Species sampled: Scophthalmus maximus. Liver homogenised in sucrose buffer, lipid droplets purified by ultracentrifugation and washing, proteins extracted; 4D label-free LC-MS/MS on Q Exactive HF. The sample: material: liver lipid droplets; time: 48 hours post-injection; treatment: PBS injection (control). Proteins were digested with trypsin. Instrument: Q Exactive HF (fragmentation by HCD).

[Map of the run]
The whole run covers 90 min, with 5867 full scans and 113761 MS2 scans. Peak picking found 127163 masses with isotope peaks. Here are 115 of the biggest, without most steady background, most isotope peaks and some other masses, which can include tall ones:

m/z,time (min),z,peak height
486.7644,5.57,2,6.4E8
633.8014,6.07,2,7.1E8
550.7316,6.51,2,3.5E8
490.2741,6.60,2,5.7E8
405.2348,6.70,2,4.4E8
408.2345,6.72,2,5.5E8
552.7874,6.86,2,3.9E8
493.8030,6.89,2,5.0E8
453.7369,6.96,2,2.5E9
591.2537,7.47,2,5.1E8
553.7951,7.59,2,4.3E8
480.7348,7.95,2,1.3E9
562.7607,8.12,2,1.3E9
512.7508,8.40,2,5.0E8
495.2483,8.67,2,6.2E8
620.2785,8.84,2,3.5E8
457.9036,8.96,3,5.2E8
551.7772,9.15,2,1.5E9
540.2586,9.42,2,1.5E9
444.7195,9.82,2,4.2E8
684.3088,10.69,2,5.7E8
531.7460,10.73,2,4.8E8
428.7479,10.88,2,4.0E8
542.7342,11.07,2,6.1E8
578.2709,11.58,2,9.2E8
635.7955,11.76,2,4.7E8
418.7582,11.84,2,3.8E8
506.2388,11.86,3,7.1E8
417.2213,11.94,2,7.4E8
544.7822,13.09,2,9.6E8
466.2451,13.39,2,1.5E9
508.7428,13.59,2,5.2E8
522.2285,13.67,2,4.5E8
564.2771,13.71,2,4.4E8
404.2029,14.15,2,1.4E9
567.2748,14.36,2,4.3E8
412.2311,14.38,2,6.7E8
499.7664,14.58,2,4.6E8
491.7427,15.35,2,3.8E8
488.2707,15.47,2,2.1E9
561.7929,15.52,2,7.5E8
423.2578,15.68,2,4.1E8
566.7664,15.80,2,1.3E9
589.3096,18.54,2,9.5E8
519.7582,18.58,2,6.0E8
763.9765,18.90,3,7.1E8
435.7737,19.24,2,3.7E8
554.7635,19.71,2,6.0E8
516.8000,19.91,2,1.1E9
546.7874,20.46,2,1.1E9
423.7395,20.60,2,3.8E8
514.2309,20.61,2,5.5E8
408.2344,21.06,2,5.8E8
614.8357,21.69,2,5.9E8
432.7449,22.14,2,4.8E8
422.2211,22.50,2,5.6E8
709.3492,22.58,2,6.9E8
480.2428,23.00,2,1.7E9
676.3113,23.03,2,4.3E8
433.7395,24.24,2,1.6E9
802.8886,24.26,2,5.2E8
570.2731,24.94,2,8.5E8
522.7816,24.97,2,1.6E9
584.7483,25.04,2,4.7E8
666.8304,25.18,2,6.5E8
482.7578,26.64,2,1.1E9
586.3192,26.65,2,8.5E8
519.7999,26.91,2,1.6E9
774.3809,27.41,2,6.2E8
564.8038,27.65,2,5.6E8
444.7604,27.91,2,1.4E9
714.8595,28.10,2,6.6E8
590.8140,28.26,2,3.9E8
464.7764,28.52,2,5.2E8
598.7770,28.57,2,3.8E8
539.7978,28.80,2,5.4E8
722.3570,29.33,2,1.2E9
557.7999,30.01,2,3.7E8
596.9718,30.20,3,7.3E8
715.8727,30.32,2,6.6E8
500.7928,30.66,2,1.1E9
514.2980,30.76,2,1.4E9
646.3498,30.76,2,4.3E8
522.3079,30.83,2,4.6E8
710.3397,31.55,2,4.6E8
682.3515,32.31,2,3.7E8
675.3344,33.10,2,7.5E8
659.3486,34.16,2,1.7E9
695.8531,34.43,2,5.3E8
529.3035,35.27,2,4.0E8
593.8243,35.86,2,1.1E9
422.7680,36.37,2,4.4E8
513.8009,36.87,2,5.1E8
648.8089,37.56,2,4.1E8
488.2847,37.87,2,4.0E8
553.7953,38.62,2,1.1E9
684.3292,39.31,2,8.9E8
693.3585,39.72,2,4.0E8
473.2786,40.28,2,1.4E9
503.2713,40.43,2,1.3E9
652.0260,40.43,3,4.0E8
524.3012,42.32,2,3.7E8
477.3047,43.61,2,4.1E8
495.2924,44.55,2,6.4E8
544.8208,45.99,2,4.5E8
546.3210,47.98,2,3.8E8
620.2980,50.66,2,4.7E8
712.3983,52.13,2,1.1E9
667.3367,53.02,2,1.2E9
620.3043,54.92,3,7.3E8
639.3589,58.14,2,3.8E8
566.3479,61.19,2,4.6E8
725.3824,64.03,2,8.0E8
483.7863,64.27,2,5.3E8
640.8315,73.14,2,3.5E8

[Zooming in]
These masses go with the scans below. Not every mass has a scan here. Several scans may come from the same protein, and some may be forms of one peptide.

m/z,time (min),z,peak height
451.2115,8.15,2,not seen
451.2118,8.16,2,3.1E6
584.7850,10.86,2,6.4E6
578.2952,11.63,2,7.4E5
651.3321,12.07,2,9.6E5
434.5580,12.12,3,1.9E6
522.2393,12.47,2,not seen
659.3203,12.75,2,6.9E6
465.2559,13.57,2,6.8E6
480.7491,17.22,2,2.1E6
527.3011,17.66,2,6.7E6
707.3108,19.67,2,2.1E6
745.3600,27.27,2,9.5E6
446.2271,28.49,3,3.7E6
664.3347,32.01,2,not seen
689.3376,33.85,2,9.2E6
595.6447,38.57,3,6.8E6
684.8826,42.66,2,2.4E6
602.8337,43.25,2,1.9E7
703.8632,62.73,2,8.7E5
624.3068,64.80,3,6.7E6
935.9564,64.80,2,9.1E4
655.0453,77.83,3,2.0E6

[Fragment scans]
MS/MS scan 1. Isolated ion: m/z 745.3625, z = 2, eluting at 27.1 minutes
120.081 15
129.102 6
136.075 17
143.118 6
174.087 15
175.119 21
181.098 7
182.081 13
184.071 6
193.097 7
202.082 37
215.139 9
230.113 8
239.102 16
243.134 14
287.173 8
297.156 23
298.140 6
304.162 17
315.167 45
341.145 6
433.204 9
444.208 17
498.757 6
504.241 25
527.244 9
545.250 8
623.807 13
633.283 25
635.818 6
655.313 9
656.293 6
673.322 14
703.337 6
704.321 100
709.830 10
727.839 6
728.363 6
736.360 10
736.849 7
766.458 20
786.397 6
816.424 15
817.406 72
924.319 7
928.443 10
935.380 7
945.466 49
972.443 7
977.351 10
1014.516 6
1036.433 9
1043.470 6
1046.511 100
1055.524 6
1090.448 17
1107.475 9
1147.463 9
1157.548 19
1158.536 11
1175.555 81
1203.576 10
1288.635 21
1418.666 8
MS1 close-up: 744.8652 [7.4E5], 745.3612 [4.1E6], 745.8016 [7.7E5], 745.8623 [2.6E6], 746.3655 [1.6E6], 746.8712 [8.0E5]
Candidate sequences:
- NSLETQIAEAEER (very strong, 99%)
Peak identities: 174.087 = a2; 175.119 = y1; 184.071 = b2-H2O; 202.082 = b2; 215.139 = int. LE-CO; 230.113 = int. TQ; 243.134 = int. LE; 287.173 = a3; 297.156 = b3-H2O; 298.140 = b3-NH3; 304.162 = y2; 315.167 = b3; 433.204 = y3; 444.208 = b4; 504.241 = y4; 527.244 = b5-H2O; 633.283 = y5; 635.818 = y11-H2O++; 656.293 = b6-NH3; 704.321 = y6; 736.360 = prec-H2O++; 736.849 = prec-NH3++; 786.397 = b7; 817.406 = y7; 928.443 = y8-NH3; 945.466 = y8; 1046.511 = y9; 1157.548 = y10-H2O; 1158.536 = y10-NH3; 1175.555 = y10; 1288.635 = y11

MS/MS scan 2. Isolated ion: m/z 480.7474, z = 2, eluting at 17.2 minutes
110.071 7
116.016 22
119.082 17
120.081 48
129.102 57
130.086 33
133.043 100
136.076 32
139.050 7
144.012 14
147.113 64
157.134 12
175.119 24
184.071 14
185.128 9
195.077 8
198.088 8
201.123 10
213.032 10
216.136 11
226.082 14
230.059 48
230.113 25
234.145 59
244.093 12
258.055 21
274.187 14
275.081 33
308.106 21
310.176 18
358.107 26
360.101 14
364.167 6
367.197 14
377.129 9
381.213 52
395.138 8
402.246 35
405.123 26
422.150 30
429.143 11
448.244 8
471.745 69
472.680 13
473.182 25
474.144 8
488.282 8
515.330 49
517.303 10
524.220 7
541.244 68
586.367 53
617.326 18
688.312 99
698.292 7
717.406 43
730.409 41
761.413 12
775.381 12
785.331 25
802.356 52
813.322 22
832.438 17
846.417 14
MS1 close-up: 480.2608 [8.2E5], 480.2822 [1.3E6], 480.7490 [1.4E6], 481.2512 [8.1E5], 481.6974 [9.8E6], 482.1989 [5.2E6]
Candidate sequences:
- QDMALQVR (strong, 90%)
Peak identities: 175.119 = y1; 226.082 = b2-H2O; 244.093 = b2; 274.187 = y2; 358.107 = b3-NH3; 402.246 = y3; 429.143 = b4-NH3; 471.745 = prec-H2O++; 515.330 = y4; 541.244 = b5-H2O; 586.367 = y5; 717.406 = y6; 832.438 = y7
Another precursor seems to contribute: C(cam)NFC(cam)FSK [z=2] - 147.113 = y1; 234.145 = y2; 275.081 = b2; 381.213 = y3; 422.150 = b3; 688.312 = y5; 802.356 = y6

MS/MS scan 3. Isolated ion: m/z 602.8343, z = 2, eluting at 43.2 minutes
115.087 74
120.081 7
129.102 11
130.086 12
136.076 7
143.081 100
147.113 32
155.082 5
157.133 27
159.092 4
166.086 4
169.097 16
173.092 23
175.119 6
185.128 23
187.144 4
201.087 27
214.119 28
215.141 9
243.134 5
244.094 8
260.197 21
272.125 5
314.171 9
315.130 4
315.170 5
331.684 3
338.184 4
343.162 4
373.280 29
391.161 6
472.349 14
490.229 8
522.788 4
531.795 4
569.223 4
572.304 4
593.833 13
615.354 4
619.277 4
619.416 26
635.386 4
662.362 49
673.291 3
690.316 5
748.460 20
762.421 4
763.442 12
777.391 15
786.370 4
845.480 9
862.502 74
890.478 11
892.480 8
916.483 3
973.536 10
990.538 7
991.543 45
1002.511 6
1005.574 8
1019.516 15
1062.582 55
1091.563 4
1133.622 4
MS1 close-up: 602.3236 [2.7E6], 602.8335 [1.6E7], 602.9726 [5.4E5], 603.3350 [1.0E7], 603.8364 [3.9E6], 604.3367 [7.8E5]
Candidate sequences:
- AAAENEFVLLK (very strong, 99%)
Peak identities: 115.087 = a2; 120.081 = imm F; 129.102 = y1-H2O; 130.086 = y1-NH3; 143.081 = b2; 147.113 = y1; 173.092 = int. AE-CO; 201.087 = int. AE; 214.119 = b3; 244.094 = int. EN; 260.197 = y2; 272.125 = int. AAE; 315.130 = int. AEN; 343.162 = b4; 373.280 = y3; 391.161 = int. NEF; 472.349 = y4; 490.229 = int. NEFV; 522.788 = y9-H2O++; 531.795 = y9++; 569.223 = b6-NH3; 593.833 = prec-H2O++; 619.416 = y5; 748.460 = y6; 845.480 = y7-NH3; 862.502 = y7; 973.536 = y8-H2O; 991.543 = y8; 1062.582 = y9; 1133.622 = y10

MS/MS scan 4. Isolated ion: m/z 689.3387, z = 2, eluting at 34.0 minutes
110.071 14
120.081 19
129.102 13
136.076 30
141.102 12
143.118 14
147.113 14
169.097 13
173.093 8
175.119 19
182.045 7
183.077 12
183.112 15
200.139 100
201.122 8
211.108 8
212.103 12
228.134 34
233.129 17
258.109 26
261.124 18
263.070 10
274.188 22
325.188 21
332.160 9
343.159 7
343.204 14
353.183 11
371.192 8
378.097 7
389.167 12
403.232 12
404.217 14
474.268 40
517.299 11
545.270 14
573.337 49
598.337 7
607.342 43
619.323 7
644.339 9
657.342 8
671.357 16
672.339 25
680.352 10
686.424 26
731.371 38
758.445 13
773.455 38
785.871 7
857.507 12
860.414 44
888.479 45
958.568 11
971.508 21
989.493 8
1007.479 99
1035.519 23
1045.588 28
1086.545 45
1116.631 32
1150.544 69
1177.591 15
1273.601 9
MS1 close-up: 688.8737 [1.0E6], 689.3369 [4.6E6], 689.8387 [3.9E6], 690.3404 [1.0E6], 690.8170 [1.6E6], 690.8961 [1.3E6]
Candidate sequences:
- NLDM(ox)DSIVAEVR (strong, 90%)
Peak identities: 175.119 = y1; 200.139 = a2; 211.108 = b2-NH3; 228.134 = b2; 274.188 = y2; 343.159 = b3; 378.097 = int. DM(ox)D; 403.232 = y3; 474.268 = y4; 573.337 = y5; 657.342 = prec-CH4SO++; 686.424 = y6; 773.455 = y7; 888.479 = y8; 1035.519 = y9; 1086.545 = y10-CH4SO; 1150.544 = y10

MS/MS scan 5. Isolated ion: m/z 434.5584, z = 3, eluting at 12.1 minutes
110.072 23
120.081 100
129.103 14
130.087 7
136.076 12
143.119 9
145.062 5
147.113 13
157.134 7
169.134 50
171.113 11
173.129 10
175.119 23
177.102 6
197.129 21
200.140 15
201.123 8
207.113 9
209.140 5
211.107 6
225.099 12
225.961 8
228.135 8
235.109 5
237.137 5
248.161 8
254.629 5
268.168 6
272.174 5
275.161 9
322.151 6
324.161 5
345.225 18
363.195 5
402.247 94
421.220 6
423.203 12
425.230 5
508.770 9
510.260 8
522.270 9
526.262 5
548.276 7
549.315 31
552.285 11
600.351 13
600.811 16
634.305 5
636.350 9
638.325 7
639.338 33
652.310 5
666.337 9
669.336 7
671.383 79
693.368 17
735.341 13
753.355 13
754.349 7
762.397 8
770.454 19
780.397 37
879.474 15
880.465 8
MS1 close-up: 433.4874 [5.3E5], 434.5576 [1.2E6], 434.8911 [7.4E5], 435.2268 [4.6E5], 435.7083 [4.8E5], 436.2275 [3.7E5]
Candidate sequences:
- TPSHVSGSFGGIR (very strong, 99%)
Peak identities: 110.072 = imm H; 120.081 = imm F; 145.062 = int. SG; 171.113 = a2; 175.119 = y1; 207.113 = int. SF-CO; 209.140 = int. HV-CO; 225.099 = int. SH; 228.135 = int. GGI; 235.109 = int. SF; 237.137 = int. HV; 275.161 = y5++; 322.151 = int. PSH; 345.225 = y3; 402.247 = y4; 421.220 = int. PSHV; 423.203 = b4; 508.770 = y10++; 522.270 = b5; 549.315 = y5; 552.285 = y11++; 600.811 = y12++; 636.350 = y6; 693.368 = y7; 735.341 = b8-H2O; 753.355 = b8; 762.397 = y8-H2O; 780.397 = y8; 879.474 = y9

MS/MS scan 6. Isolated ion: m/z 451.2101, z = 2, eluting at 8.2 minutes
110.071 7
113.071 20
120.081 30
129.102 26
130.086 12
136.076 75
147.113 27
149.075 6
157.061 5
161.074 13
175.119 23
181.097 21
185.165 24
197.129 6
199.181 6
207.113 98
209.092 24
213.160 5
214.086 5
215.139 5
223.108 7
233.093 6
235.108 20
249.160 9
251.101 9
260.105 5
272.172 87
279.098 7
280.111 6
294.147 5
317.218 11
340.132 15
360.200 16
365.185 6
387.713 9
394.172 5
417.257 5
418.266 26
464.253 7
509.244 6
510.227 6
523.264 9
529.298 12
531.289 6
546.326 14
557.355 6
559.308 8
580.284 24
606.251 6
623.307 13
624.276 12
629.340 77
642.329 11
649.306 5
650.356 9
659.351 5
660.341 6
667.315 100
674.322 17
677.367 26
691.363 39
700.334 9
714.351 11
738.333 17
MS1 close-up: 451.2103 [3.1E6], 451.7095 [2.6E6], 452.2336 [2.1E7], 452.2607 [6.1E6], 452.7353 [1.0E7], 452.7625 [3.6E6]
Candidate sequences:
- SFSGYGGAR (very strong, 99%)
Peak identities: 120.081 = imm F; 136.076 = imm Y; 175.119 = y1; 207.113 = a2; 235.108 = b2; 294.147 = a3; 360.200 = y4; 523.264 = y5; 580.284 = y6; 649.306 = y7-H2O; 667.315 = y7

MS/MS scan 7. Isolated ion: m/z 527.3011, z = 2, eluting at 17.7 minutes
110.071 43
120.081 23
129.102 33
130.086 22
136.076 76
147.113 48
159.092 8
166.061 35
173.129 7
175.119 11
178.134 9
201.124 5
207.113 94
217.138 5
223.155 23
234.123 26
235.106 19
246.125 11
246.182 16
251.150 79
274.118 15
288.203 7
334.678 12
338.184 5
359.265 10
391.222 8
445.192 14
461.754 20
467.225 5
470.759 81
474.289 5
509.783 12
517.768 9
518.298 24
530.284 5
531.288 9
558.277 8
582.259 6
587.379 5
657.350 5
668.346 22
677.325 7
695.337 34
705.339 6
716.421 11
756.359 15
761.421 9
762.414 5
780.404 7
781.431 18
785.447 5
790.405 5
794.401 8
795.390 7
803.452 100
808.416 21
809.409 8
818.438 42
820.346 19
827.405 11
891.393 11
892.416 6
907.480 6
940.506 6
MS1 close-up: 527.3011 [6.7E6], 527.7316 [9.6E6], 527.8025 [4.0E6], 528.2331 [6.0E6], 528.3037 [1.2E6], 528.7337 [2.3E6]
Candidate sequences:
- LHSEIDIVK (very strong, 99%)
Peak identities: 110.071 = imm H; 129.102 = y1-H2O; 130.086 = y1-NH3; 147.113 = y1; 223.155 = a2; 246.182 = y2; 251.150 = b2; 338.184 = b3; 359.265 = y3; 445.192 = int. SEID; 461.754 = y8-H2O++; 467.225 = b4; 470.759 = y8++; 474.289 = y4; 518.298 = prec-H2O++; 587.379 = y5; 677.325 = b6-H2O; 695.337 = b6; 716.421 = y6; 785.447 = y7-H2O; 790.405 = b7-H2O; 803.452 = y7; 808.416 = b7; 907.480 = b8; 940.506 = y8

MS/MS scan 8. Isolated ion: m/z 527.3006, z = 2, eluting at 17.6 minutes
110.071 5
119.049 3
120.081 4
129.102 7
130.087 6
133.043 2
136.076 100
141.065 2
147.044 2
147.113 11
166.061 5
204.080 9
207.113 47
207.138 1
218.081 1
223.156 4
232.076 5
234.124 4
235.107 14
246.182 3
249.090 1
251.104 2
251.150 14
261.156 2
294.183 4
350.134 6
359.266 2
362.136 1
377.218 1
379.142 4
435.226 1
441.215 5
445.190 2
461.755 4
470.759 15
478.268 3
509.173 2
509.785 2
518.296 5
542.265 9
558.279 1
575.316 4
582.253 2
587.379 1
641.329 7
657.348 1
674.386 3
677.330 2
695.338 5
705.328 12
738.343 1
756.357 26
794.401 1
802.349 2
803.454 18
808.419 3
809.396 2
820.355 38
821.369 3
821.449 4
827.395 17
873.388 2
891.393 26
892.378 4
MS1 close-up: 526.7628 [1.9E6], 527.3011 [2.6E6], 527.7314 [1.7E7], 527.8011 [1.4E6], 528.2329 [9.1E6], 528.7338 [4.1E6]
Same precursor as scan 7 and at about the same time. Recurring here: scan 7's b6, b7, y1, y2, y3, y5, y7 and y8++.
Candidate sequences:
- LHSEIDIVK (very strong, 99%)
Peak identities: 110.071 = imm H; 129.102 = y1-H2O; 130.087 = y1-NH3; 147.113 = y1; 223.156 = a2; 246.182 = y2; 251.150 = b2; 359.266 = y3; 461.755 = y8-H2O++; 470.759 = y8++; 518.296 = prec-H2O++; 587.379 = y5; 677.330 = b6-H2O; 695.338 = b6; 803.454 = y7; 808.419 = b7
Another precursor seems to contribute: YADYTM(ox)FK [z=2] - 235.107 = b2; 294.183 = y2; 350.134 = b3; 441.215 = y3; 542.265 = y4; 705.328 = y5; 820.355 = y6; 891.393 = y7

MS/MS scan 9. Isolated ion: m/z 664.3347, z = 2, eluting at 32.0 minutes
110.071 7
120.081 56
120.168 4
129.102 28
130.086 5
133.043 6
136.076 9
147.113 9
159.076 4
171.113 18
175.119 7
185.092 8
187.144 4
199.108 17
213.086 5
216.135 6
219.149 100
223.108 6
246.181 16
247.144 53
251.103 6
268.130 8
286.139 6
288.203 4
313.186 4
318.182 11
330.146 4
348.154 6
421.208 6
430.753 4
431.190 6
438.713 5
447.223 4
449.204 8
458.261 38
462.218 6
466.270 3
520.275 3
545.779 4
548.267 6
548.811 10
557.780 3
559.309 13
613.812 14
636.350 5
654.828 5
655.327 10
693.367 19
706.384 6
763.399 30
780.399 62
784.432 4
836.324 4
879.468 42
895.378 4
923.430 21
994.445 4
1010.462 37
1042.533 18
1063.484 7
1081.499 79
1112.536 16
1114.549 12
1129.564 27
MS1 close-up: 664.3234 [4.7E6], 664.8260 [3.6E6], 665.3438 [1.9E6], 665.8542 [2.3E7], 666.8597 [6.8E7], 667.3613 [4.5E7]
Candidate sequences:
- TPSYVSGSFGGIR (very strong, 99%)
Peak identities: 120.081 = imm F; 136.076 = imm Y; 171.113 = a2; 175.119 = y1; 199.108 = b2; 268.130 = b3-H2O; 286.139 = b3; 288.203 = y2; 330.146 = int. PSY-H2O; 348.154 = int. PSY; 421.208 = a4; 431.190 = b4-H2O; 447.223 = int. PSYV; 449.204 = b4; 520.275 = a5; 548.267 = b5; 613.812 = y12++; 636.350 = y6; 655.327 = prec-H2O++; 693.367 = y7; 780.399 = y8; 879.468 = y9; 1042.533 = y10; 1112.536 = y11-NH3; 1129.564 = y11
Another precursor seems to contribute: FVASC(cam)GFTPDVK [z=2] - 147.113 = y1; 246.181 = y2; 247.144 = b2; 318.182 = b3; 458.261 = y4; 559.309 = y5; 763.399 = y7; 923.430 = y8; 1010.462 = y9; 1081.499 = y10

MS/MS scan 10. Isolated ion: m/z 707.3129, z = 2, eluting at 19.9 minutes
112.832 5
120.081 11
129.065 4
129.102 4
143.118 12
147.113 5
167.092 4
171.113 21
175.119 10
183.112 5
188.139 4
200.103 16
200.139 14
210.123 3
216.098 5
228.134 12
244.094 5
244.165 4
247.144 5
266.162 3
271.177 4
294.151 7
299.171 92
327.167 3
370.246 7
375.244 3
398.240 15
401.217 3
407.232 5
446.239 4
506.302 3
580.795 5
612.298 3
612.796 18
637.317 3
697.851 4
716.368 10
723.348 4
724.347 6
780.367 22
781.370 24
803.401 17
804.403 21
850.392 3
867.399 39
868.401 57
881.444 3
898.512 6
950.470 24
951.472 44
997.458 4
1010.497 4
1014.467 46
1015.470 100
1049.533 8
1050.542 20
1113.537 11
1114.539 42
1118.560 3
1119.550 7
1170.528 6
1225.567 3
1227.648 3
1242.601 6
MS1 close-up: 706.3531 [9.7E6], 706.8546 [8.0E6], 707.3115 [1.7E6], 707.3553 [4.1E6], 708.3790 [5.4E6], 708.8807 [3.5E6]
Candidate sequences:
- NEC(cam)ENNFVLM(ox)K (strong, 90%)
Peak identities: 120.081 = imm F; 129.102 = y1-H2O; 147.113 = y1; 216.098 = a2; 244.094 = b2; 294.151 = y2; 407.232 = y3; 506.302 = y4; 881.444 = y7; 1010.497 = y8; 1170.528 = y9
Another precursor seems to contribute: VAQVFSGSNM(ox)SIR [z=2] - 171.113 = b2; 175.119 = y1; 299.171 = b3; 398.240 = b4; 723.348 = y6; 780.367 = y7; 867.399 = y8; 1014.467 = y9; 1113.537 = y10

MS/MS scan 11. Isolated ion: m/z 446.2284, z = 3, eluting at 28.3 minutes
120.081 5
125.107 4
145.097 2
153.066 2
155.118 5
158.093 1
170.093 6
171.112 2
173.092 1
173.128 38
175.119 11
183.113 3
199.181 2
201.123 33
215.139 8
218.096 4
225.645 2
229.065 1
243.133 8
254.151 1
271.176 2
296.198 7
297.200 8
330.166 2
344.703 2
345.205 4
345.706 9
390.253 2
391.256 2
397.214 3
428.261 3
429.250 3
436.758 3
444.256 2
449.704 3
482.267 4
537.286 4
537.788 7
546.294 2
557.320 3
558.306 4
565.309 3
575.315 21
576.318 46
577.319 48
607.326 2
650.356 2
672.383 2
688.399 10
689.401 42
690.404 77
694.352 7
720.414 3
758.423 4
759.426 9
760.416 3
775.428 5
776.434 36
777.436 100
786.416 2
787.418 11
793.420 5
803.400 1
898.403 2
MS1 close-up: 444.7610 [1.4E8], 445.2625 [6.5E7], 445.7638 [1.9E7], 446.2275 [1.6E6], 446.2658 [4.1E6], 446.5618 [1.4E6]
Candidate sequences:
- NMQGLVEDFKR (strong, 90%)
Peak identities: 120.081 = imm F; 158.093 = y1-NH3; 175.119 = y1; 218.096 = a2; 225.645 = y3++; 229.065 = b2-NH3; 397.214 = y6++; 482.267 = y8++; 537.286 = y9-H2O++; 537.788 = y9-NH3++; 546.294 = y9++; 565.309 = y4; 694.352 = y5; 793.420 = y6

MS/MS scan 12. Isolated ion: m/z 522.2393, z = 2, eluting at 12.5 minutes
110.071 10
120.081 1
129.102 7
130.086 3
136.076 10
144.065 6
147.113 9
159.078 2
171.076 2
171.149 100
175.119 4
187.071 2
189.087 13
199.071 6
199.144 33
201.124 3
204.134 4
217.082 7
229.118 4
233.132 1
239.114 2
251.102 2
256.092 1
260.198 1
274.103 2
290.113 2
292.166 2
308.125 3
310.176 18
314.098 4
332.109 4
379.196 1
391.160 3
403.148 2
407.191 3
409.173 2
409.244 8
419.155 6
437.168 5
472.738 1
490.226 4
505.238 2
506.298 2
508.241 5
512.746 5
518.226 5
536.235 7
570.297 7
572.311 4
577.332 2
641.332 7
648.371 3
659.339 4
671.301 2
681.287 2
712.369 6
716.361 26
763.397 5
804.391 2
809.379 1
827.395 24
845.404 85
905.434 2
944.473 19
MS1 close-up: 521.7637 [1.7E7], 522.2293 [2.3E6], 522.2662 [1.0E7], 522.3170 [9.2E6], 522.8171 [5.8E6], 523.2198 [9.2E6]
Candidate sequences:
- DTDAAYM(ox)IK (very strong, 99%)
Peak identities: 129.102 = y1-H2O; 130.086 = y1-NH3; 136.076 = imm Y; 147.113 = y1; 189.087 = a2; 199.071 = b2-H2O; 217.082 = b2; 260.198 = y2; 314.098 = b3-H2O; 332.109 = b3; 403.148 = b4; 506.298 = y4-CH4SO; 570.297 = y4; 577.332 = y5-CH4SO; 641.332 = y5; 648.371 = y6-CH4SO; 712.369 = y6; 763.397 = y7-CH4SO; 809.379 = y7-H2O; 827.395 = y7

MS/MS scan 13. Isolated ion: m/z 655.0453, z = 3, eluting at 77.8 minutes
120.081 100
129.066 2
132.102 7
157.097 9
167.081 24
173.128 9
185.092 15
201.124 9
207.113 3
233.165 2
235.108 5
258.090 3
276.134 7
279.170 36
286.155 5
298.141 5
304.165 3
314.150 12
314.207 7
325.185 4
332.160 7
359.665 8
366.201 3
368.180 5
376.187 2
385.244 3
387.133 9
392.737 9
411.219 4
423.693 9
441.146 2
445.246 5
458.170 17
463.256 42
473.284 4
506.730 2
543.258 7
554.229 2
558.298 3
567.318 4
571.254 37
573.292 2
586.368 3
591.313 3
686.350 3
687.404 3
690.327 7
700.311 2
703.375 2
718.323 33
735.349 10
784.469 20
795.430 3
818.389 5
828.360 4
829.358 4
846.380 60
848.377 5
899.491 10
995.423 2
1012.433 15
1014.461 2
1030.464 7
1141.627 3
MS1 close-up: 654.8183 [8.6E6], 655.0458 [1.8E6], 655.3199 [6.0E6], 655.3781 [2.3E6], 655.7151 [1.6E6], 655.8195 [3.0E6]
Candidate sequences:
- SLLAPLNLEIDPTIQAVR (strong, 90%)
Peak identities: 173.128 = a2; 201.124 = b2; 314.207 = b3; 385.244 = b4; 392.737 = y7++; 473.284 = y4; 586.368 = y5; 784.469 = y7; 899.491 = y8; 1141.627 = y10

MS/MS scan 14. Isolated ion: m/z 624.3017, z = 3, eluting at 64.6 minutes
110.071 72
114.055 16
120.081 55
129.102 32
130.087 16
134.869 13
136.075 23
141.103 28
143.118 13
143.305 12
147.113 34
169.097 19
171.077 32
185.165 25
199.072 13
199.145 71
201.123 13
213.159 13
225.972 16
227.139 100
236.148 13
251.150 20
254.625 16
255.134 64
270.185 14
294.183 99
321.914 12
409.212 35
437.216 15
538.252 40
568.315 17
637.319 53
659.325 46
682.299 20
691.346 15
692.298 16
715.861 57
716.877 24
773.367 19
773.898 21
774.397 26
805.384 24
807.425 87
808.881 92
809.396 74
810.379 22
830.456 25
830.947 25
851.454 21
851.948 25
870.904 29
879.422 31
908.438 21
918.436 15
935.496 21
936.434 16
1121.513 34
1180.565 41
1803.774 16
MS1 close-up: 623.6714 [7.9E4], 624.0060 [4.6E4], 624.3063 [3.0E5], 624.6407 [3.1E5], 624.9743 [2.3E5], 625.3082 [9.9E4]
Candidate sequences:
- LESDLHHMTGLVEDFK (strong, 90%)
Peak identities: 110.071 = imm H; 120.081 = imm F; 129.102 = y1-H2O; 130.087 = y1-NH3; 147.113 = y1; 294.183 = y2; 409.212 = y3; 538.252 = y4; 637.319 = y5; 807.425 = y7; 870.904 = y15-NH3++; 879.422 = y15++; 1121.513 = b10

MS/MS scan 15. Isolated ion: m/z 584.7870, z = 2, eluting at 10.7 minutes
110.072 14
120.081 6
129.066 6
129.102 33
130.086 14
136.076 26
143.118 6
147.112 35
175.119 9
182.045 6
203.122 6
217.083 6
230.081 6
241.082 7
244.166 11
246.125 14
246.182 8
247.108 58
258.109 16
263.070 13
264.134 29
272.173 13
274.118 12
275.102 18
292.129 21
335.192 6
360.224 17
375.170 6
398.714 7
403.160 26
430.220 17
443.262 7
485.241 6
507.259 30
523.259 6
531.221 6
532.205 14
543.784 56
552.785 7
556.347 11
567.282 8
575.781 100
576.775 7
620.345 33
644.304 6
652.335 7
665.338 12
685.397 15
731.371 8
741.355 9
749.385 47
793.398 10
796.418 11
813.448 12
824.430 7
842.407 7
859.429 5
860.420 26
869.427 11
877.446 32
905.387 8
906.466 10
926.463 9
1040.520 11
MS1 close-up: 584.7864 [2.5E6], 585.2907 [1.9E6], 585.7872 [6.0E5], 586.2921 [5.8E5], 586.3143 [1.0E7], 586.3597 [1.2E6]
Candidate sequences:
- QYQELM(ox)NVK (very strong, 99%)
Peak identities: 129.102 = y1-H2O; 130.086 = y1-NH3; 136.076 = imm Y; 147.112 = y1; 246.182 = y2; 258.109 = int. QE; 264.134 = a2; 274.118 = b2-H2O; 275.102 = b2-NH3; 292.129 = b2; 360.224 = y3; 375.170 = int. LM(ox)N; 403.160 = b3-NH3; 430.220 = y7-H2O++; 443.262 = y4-CH4SO; 507.259 = y4; 531.221 = b4-H2O; 532.205 = b4-NH3; 552.785 = prec-CH4SO++; 556.347 = y5-CH4SO; 575.781 = prec-H2O++; 620.345 = y5; 644.304 = b5-H2O; 731.371 = y6-H2O; 749.385 = y6; 813.448 = y7-CH4SO; 859.429 = y7-H2O; 860.420 = y7-NH3; 877.446 = y7; 905.387 = b7-H2O

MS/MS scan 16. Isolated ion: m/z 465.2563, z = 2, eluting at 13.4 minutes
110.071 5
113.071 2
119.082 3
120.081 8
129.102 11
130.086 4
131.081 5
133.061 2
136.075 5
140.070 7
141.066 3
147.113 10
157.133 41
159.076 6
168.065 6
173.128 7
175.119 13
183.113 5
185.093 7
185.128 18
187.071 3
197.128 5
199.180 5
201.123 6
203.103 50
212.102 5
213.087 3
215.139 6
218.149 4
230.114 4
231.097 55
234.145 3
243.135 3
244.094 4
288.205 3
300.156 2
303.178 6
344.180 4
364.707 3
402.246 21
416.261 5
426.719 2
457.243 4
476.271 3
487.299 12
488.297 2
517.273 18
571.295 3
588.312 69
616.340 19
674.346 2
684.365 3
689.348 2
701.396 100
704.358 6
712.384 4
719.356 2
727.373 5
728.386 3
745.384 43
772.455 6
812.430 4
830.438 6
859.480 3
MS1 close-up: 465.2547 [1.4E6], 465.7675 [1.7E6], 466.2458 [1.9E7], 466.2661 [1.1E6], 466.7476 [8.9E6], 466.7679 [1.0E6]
Candidate sequences:
- ALEEALQR (very strong, 99%)
Peak identities: 157.133 = a2; 175.119 = y1; 185.128 = b2; 303.178 = y2; 416.261 = y3; 487.299 = y4; 616.340 = y5; 727.373 = y6-H2O; 745.384 = y6
Another precursor seems to contribute: TEIADLNR [z=2] - 231.097 = b2; 344.180 = b3; 402.246 = y3; 517.273 = y4; 588.312 = y5; 701.396 = y6; 830.438 = y7

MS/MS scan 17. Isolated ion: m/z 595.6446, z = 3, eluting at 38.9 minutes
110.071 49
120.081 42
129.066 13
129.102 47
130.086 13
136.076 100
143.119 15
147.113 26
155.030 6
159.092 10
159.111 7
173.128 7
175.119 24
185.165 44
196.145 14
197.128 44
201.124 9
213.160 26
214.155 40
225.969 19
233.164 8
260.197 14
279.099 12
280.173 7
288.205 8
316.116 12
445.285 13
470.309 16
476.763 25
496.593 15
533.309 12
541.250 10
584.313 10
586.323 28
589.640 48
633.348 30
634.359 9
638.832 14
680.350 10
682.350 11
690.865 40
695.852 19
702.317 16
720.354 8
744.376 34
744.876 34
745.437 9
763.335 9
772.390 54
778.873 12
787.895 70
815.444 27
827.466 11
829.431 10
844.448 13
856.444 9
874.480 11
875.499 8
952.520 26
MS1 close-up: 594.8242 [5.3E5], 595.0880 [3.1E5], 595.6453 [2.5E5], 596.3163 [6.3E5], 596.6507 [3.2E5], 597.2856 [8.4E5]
Candidate sequences:
- QIYDAEIHELQGQIK (very strong, 99%)
Peak identities: 110.071 = imm H; 129.102 = y1-H2O; 130.086 = y1-NH3; 136.076 = imm Y; 147.113 = y1; 214.155 = a2; 260.197 = y2; 279.099 = int. YD; 316.116 = int. DAE; 445.285 = y4; 476.763 = y8++; 533.309 = y9++; 541.250 = b9-H2O++; 589.640 = prec-H2O+++; 633.348 = y11++; 682.350 = y12-NH3++; 690.865 = y12++; 702.317 = b6-H2O; 772.390 = y13++; 952.520 = y8

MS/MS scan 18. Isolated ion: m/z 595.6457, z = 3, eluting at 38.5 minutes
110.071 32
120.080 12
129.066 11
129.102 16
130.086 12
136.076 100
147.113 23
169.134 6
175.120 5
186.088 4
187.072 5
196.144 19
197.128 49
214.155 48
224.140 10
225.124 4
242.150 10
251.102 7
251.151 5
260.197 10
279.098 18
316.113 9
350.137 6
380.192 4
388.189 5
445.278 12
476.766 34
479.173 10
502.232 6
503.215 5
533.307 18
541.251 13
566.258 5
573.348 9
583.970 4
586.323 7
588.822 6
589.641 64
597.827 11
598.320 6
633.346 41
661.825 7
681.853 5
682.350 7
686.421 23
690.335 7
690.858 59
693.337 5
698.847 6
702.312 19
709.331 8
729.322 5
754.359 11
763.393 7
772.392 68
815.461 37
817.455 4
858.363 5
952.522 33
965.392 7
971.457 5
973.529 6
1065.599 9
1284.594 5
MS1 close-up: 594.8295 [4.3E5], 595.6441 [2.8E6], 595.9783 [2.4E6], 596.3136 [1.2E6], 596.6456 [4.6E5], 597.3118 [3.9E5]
Same precursor as scan 17 and at about the same time. Shared peaks include that scan's y2, y4, y8, y8++, y9++, y11++, y12++ and y13++.
Candidate sequences:
- QIYDAEIHELQGQIK (very strong, 99%)
Peak identities: 110.071 = imm H; 129.102 = y1-H2O; 130.086 = y1-NH3; 136.076 = imm Y; 147.113 = y1; 186.088 = int. QG; 187.072 = int. DA; 214.155 = a2; 224.140 = b2-H2O; 225.124 = b2-NH3; 242.150 = b2; 251.102 = int. YD-CO; 251.151 = int. IH; 260.197 = y2; 279.098 = int. YD; 316.113 = int. DAE; 350.137 = int. YDA; 380.192 = int. EIH; 388.189 = b3-NH3; 445.278 = y4; 476.766 = y8++; 502.232 = b4-H2O; 503.215 = b4-NH3; 533.307 = y9++; 541.251 = b9-H2O++; 588.822 = y10-H2O++; 589.641 = prec-H2O+++; 597.827 = y10++; 633.346 = y11++; 661.825 = b11-H2O++; 681.853 = y12-H2O++; 682.350 = y12-NH3++; 686.421 = y6; 690.335 = b12-H2O++; 690.858 = y12++; 702.312 = b6-H2O; 754.359 = b13-H2O++; 763.393 = y13-H2O++; 772.392 = y13++; 815.461 = y7; 952.522 = y8; 1065.599 = y9

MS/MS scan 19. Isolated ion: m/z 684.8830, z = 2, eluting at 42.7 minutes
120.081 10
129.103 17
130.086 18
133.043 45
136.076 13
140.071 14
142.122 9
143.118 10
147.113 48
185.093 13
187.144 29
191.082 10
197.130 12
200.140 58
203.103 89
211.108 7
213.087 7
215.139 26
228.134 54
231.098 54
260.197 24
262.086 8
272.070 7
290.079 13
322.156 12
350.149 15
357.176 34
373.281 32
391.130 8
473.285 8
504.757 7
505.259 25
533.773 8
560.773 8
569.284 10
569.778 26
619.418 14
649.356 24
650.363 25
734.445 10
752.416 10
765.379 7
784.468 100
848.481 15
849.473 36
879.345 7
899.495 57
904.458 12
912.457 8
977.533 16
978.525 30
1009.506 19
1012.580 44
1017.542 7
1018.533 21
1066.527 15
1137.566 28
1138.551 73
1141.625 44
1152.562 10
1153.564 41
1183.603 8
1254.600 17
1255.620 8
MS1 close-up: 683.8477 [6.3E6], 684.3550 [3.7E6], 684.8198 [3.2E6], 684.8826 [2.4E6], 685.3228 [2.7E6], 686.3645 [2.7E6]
Relative to scan 13, this peptide measures about 594.36 Da lighter. Shared peaks include scan 13's y4, y7, y8 and y10.
Candidate sequences:
- NLEIDPTIQAVR (moderate, 80%)
- something unlisted (very weak, 20%)
Peak identities: 200.140 = a2; 211.108 = b2-NH3; 228.134 = b2; 357.176 = b3; 473.285 = y4; 765.379 = b7-H2O; 784.468 = y7; 899.495 = y8; 1012.580 = y9; 1141.625 = y10

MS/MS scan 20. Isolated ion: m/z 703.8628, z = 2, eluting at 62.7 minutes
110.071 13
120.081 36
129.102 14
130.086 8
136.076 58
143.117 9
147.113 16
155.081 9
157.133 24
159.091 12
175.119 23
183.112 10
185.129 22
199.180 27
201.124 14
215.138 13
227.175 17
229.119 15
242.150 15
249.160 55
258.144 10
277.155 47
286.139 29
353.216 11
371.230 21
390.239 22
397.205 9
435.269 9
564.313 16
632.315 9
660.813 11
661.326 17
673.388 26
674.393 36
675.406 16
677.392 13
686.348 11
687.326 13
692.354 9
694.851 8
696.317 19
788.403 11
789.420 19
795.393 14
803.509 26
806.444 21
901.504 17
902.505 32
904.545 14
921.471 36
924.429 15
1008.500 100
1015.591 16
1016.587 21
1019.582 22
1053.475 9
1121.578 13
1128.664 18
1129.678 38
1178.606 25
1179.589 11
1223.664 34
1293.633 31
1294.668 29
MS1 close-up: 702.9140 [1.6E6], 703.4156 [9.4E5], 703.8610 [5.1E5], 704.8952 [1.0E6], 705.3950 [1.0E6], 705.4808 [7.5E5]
Candidate sequences:
- LDGLSDEIEFLR (very strong, 99%)
Peak identities: 120.081 = imm F; 175.119 = y1; 201.124 = a2; 229.119 = b2; 258.144 = a3; 286.139 = b3; 435.269 = y3; 564.313 = y4; 677.392 = y5; 694.851 = prec-H2O++; 789.420 = y6-NH3; 806.444 = y6; 921.471 = y7; 1008.500 = y8; 1121.578 = y9; 1178.606 = y10; 1293.633 = y11
Another precursor seems to contribute: IAGFDTPYIVAIK [z=2] - 147.113 = y1; 185.129 = b2; 242.150 = b3; 803.509 = y7; 904.545 = y8; 1019.582 = y9; 1223.664 = y11

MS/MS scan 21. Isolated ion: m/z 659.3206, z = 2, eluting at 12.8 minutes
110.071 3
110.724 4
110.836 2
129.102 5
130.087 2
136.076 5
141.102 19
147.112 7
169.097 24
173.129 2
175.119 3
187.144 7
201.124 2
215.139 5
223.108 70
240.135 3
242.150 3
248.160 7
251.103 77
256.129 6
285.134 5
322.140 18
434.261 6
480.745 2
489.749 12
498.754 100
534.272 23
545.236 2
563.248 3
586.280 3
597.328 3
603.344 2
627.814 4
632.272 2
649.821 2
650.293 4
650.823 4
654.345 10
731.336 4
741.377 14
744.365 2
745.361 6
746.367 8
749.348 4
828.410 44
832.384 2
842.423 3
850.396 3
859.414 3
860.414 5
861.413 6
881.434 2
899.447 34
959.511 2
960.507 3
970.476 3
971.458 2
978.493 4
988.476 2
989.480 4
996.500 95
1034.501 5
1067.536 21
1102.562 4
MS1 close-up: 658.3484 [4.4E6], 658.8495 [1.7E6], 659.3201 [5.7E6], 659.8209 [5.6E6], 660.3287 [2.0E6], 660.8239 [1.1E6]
Candidate sequences:
- SYAPASSGYSVTK (very strong, 99%)
Peak identities: 129.102 = y1-H2O; 130.087 = y1-NH3; 136.076 = imm Y; 141.102 = int. AP-CO; 147.112 = y1; 169.097 = int. AP; 173.129 = int. VT-CO; 201.124 = int. VT; 223.108 = a2; 240.135 = int. APA; 248.160 = y2; 251.103 = b2; 256.129 = int. PAS; 322.140 = b3; 434.261 = y4; 489.749 = y10-H2O++; 498.754 = y10++; 534.272 = y11++; 563.248 = int. PASSGY; 597.328 = y5; 654.345 = y6; 741.377 = y7; 828.410 = y8; 881.434 = y9-H2O; 899.447 = y9; 978.493 = y10-H2O; 996.500 = y10; 1067.536 = y11

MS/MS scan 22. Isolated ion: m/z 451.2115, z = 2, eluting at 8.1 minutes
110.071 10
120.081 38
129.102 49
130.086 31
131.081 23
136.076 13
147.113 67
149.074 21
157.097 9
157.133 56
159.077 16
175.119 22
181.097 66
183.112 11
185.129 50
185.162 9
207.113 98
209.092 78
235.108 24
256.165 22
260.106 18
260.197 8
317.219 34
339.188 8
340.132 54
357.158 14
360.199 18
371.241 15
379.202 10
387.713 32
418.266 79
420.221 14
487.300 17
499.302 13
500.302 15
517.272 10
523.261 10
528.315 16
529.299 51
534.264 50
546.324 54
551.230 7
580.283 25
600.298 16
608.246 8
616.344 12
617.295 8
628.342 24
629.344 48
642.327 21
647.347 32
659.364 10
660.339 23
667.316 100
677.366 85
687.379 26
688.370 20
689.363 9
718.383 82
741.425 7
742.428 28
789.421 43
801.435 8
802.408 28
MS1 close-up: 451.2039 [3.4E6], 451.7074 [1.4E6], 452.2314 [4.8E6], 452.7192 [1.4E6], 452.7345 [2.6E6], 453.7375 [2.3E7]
The same precursor as scan 6 and at about the same time. The peaks in common include that scan's b2, y1, y4, y5, y6 and y7.
Candidate sequences:
- SFSGYGGAR (very strong, 99%)
Peak identities: 120.081 = imm F; 136.076 = imm Y; 175.119 = y1; 207.113 = a2; 235.108 = b2; 360.199 = y4; 523.261 = y5; 580.283 = y6; 667.316 = y7
Another precursor seems to contribute: SAIEQPVR [z=2] - 159.077 = b2; 371.241 = y3; 499.302 = y4; 628.342 = y5; 741.425 = y6

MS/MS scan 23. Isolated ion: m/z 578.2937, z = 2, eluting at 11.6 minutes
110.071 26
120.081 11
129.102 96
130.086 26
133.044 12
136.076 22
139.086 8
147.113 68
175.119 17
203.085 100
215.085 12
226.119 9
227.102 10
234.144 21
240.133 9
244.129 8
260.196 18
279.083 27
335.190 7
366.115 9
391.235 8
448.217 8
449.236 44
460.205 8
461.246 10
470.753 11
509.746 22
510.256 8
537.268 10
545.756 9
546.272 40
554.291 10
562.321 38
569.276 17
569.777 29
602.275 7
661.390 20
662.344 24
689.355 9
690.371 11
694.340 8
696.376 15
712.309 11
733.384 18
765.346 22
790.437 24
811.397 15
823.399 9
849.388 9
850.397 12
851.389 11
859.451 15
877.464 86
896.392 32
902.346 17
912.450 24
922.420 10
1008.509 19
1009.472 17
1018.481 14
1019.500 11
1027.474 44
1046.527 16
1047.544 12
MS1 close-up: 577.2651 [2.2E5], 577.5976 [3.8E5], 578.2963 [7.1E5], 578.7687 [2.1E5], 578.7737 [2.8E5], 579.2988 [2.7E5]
Candidate sequences:
- KDTDAAYMIK (strong, 90%)
Peak identities: 129.102 = y1-H2O; 130.086 = y1-NH3; 136.076 = imm Y; 147.113 = y1; 226.119 = b2-H2O; 227.102 = b2-NH3; 244.129 = b2; 260.196 = y2; 391.235 = y3; 448.217 = y8-NH3++; 460.205 = b4; 537.268 = y4-NH3; 554.291 = y4; 569.276 = prec-H2O++; 569.777 = prec-NH3++; 602.275 = b6; 696.376 = y6; 765.346 = b7; 811.397 = y7; 896.392 = b8; 912.450 = y8; 1009.472 = b9; 1027.474 = y9
Another precursor seems to contribute: M(ox)MSEVIGGTSK [z=2] - 234.144 = y2; 279.083 = b2; 335.190 = y3; 366.115 = b3; 449.236 = y5; 562.321 = y6; 661.390 = y7; 877.464 = y9; 1008.509 = y10

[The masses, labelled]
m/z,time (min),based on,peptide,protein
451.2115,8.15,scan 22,SFSGYGGAR,Putative intermediate filament protein ON3-like (A0A2U9BGS9)
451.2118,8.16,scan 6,SFSGYGGAR,Putative intermediate filament protein ON3-like (A0A2U9BGS9)
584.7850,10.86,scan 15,QYQELM(ox)NVK,Putative intermediate filament protein ON3-like (A0A2U9BGS9)
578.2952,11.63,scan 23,KDTDAAYMIK,Putative intermediate filament protein ON3-like (A0A2U9BGS9)
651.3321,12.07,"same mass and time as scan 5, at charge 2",TPSHVSGSFGGIR,Putative intermediate filament protein ON3-like (A0A2U9BGS9)
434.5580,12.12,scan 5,TPSHVSGSFGGIR,Putative intermediate filament protein ON3-like (A0A2U9BGS9)
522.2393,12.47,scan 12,DTDAAYM(ox)IK,Putative intermediate filament protein ON3-like (A0A2U9BGS9)
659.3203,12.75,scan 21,SYAPASSGYSVTK,Putative intermediate filament protein ON3-like (A0A2U9BGS9)
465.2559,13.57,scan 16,ALEEALQR,Putative intermediate filament protein ON3-like (A0A2U9BGS9)
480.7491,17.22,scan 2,QDMALQVR,Putative intermediate filament protein ON3-like (A0A2U9BGS9)
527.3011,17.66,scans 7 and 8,LHSEIDIVK,Putative intermediate filament protein ON3-like (A0A2U9BGS9)
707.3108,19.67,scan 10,NEC(cam)ENNFVLM(ox)K,Putative intermediate filament protein ON3-like (A0A2U9BGS9)
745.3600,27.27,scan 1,NSLETQIAEAEER,Putative intermediate filament protein ON3-like (A0A2U9BGS9)
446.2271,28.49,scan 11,NMQGLVEDFKR,Putative intermediate filament protein ON3-like (A0A2U9BGS9)
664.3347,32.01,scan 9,TPSYVSGSFGGIR,a variant or close relative of Putative intermediate filament protein ON3-like (A0A2U9BGS9)
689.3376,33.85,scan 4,NLDM(ox)DSIVAEVR,Putative intermediate filament protein ON3-like (A0A2U9BGS9)
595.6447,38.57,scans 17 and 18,QIYDAEIHELQGQIK,Putative intermediate filament protein ON3-like (A0A2U9BGS9)
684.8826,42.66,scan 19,NLEIDPTIQAVR (uncertain),"Putative intermediate filament protein ON3-like (A0A2U9BGS9), if the peptide is right"
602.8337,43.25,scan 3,AAAENEFVLLK,Putative intermediate filament protein ON3-like (A0A2U9BGS9)
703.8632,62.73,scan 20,LDGLSDEIEFLR,Putative intermediate filament protein ON3-like (A0A2U9BGS9)
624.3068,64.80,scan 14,LESDLHHMTGLVEDFK,Putative intermediate filament protein ON3-like (A0A2U9BGS9)
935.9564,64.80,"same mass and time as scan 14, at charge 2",LESDLHHMTGLVEDFK,Putative intermediate filament protein ON3-like (A0A2U9BGS9)
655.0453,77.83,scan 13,SLLAPLNLEIDPTIQAVR,Putative intermediate filament protein ON3-like (A0A2U9BGS9)

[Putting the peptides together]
- Scans 1, 2, 3, 4, 5, 6, 7, 8, 9, 10, 11, 12, 13, 14, 15, 16, 17, 18, 20, 21, 22 and 23: 19 peptides of Putative intermediate filament protein ON3-like (SMAX5B_014073, A0A2U9BGS9) or of its close relatives. Scan 19 may belong here too.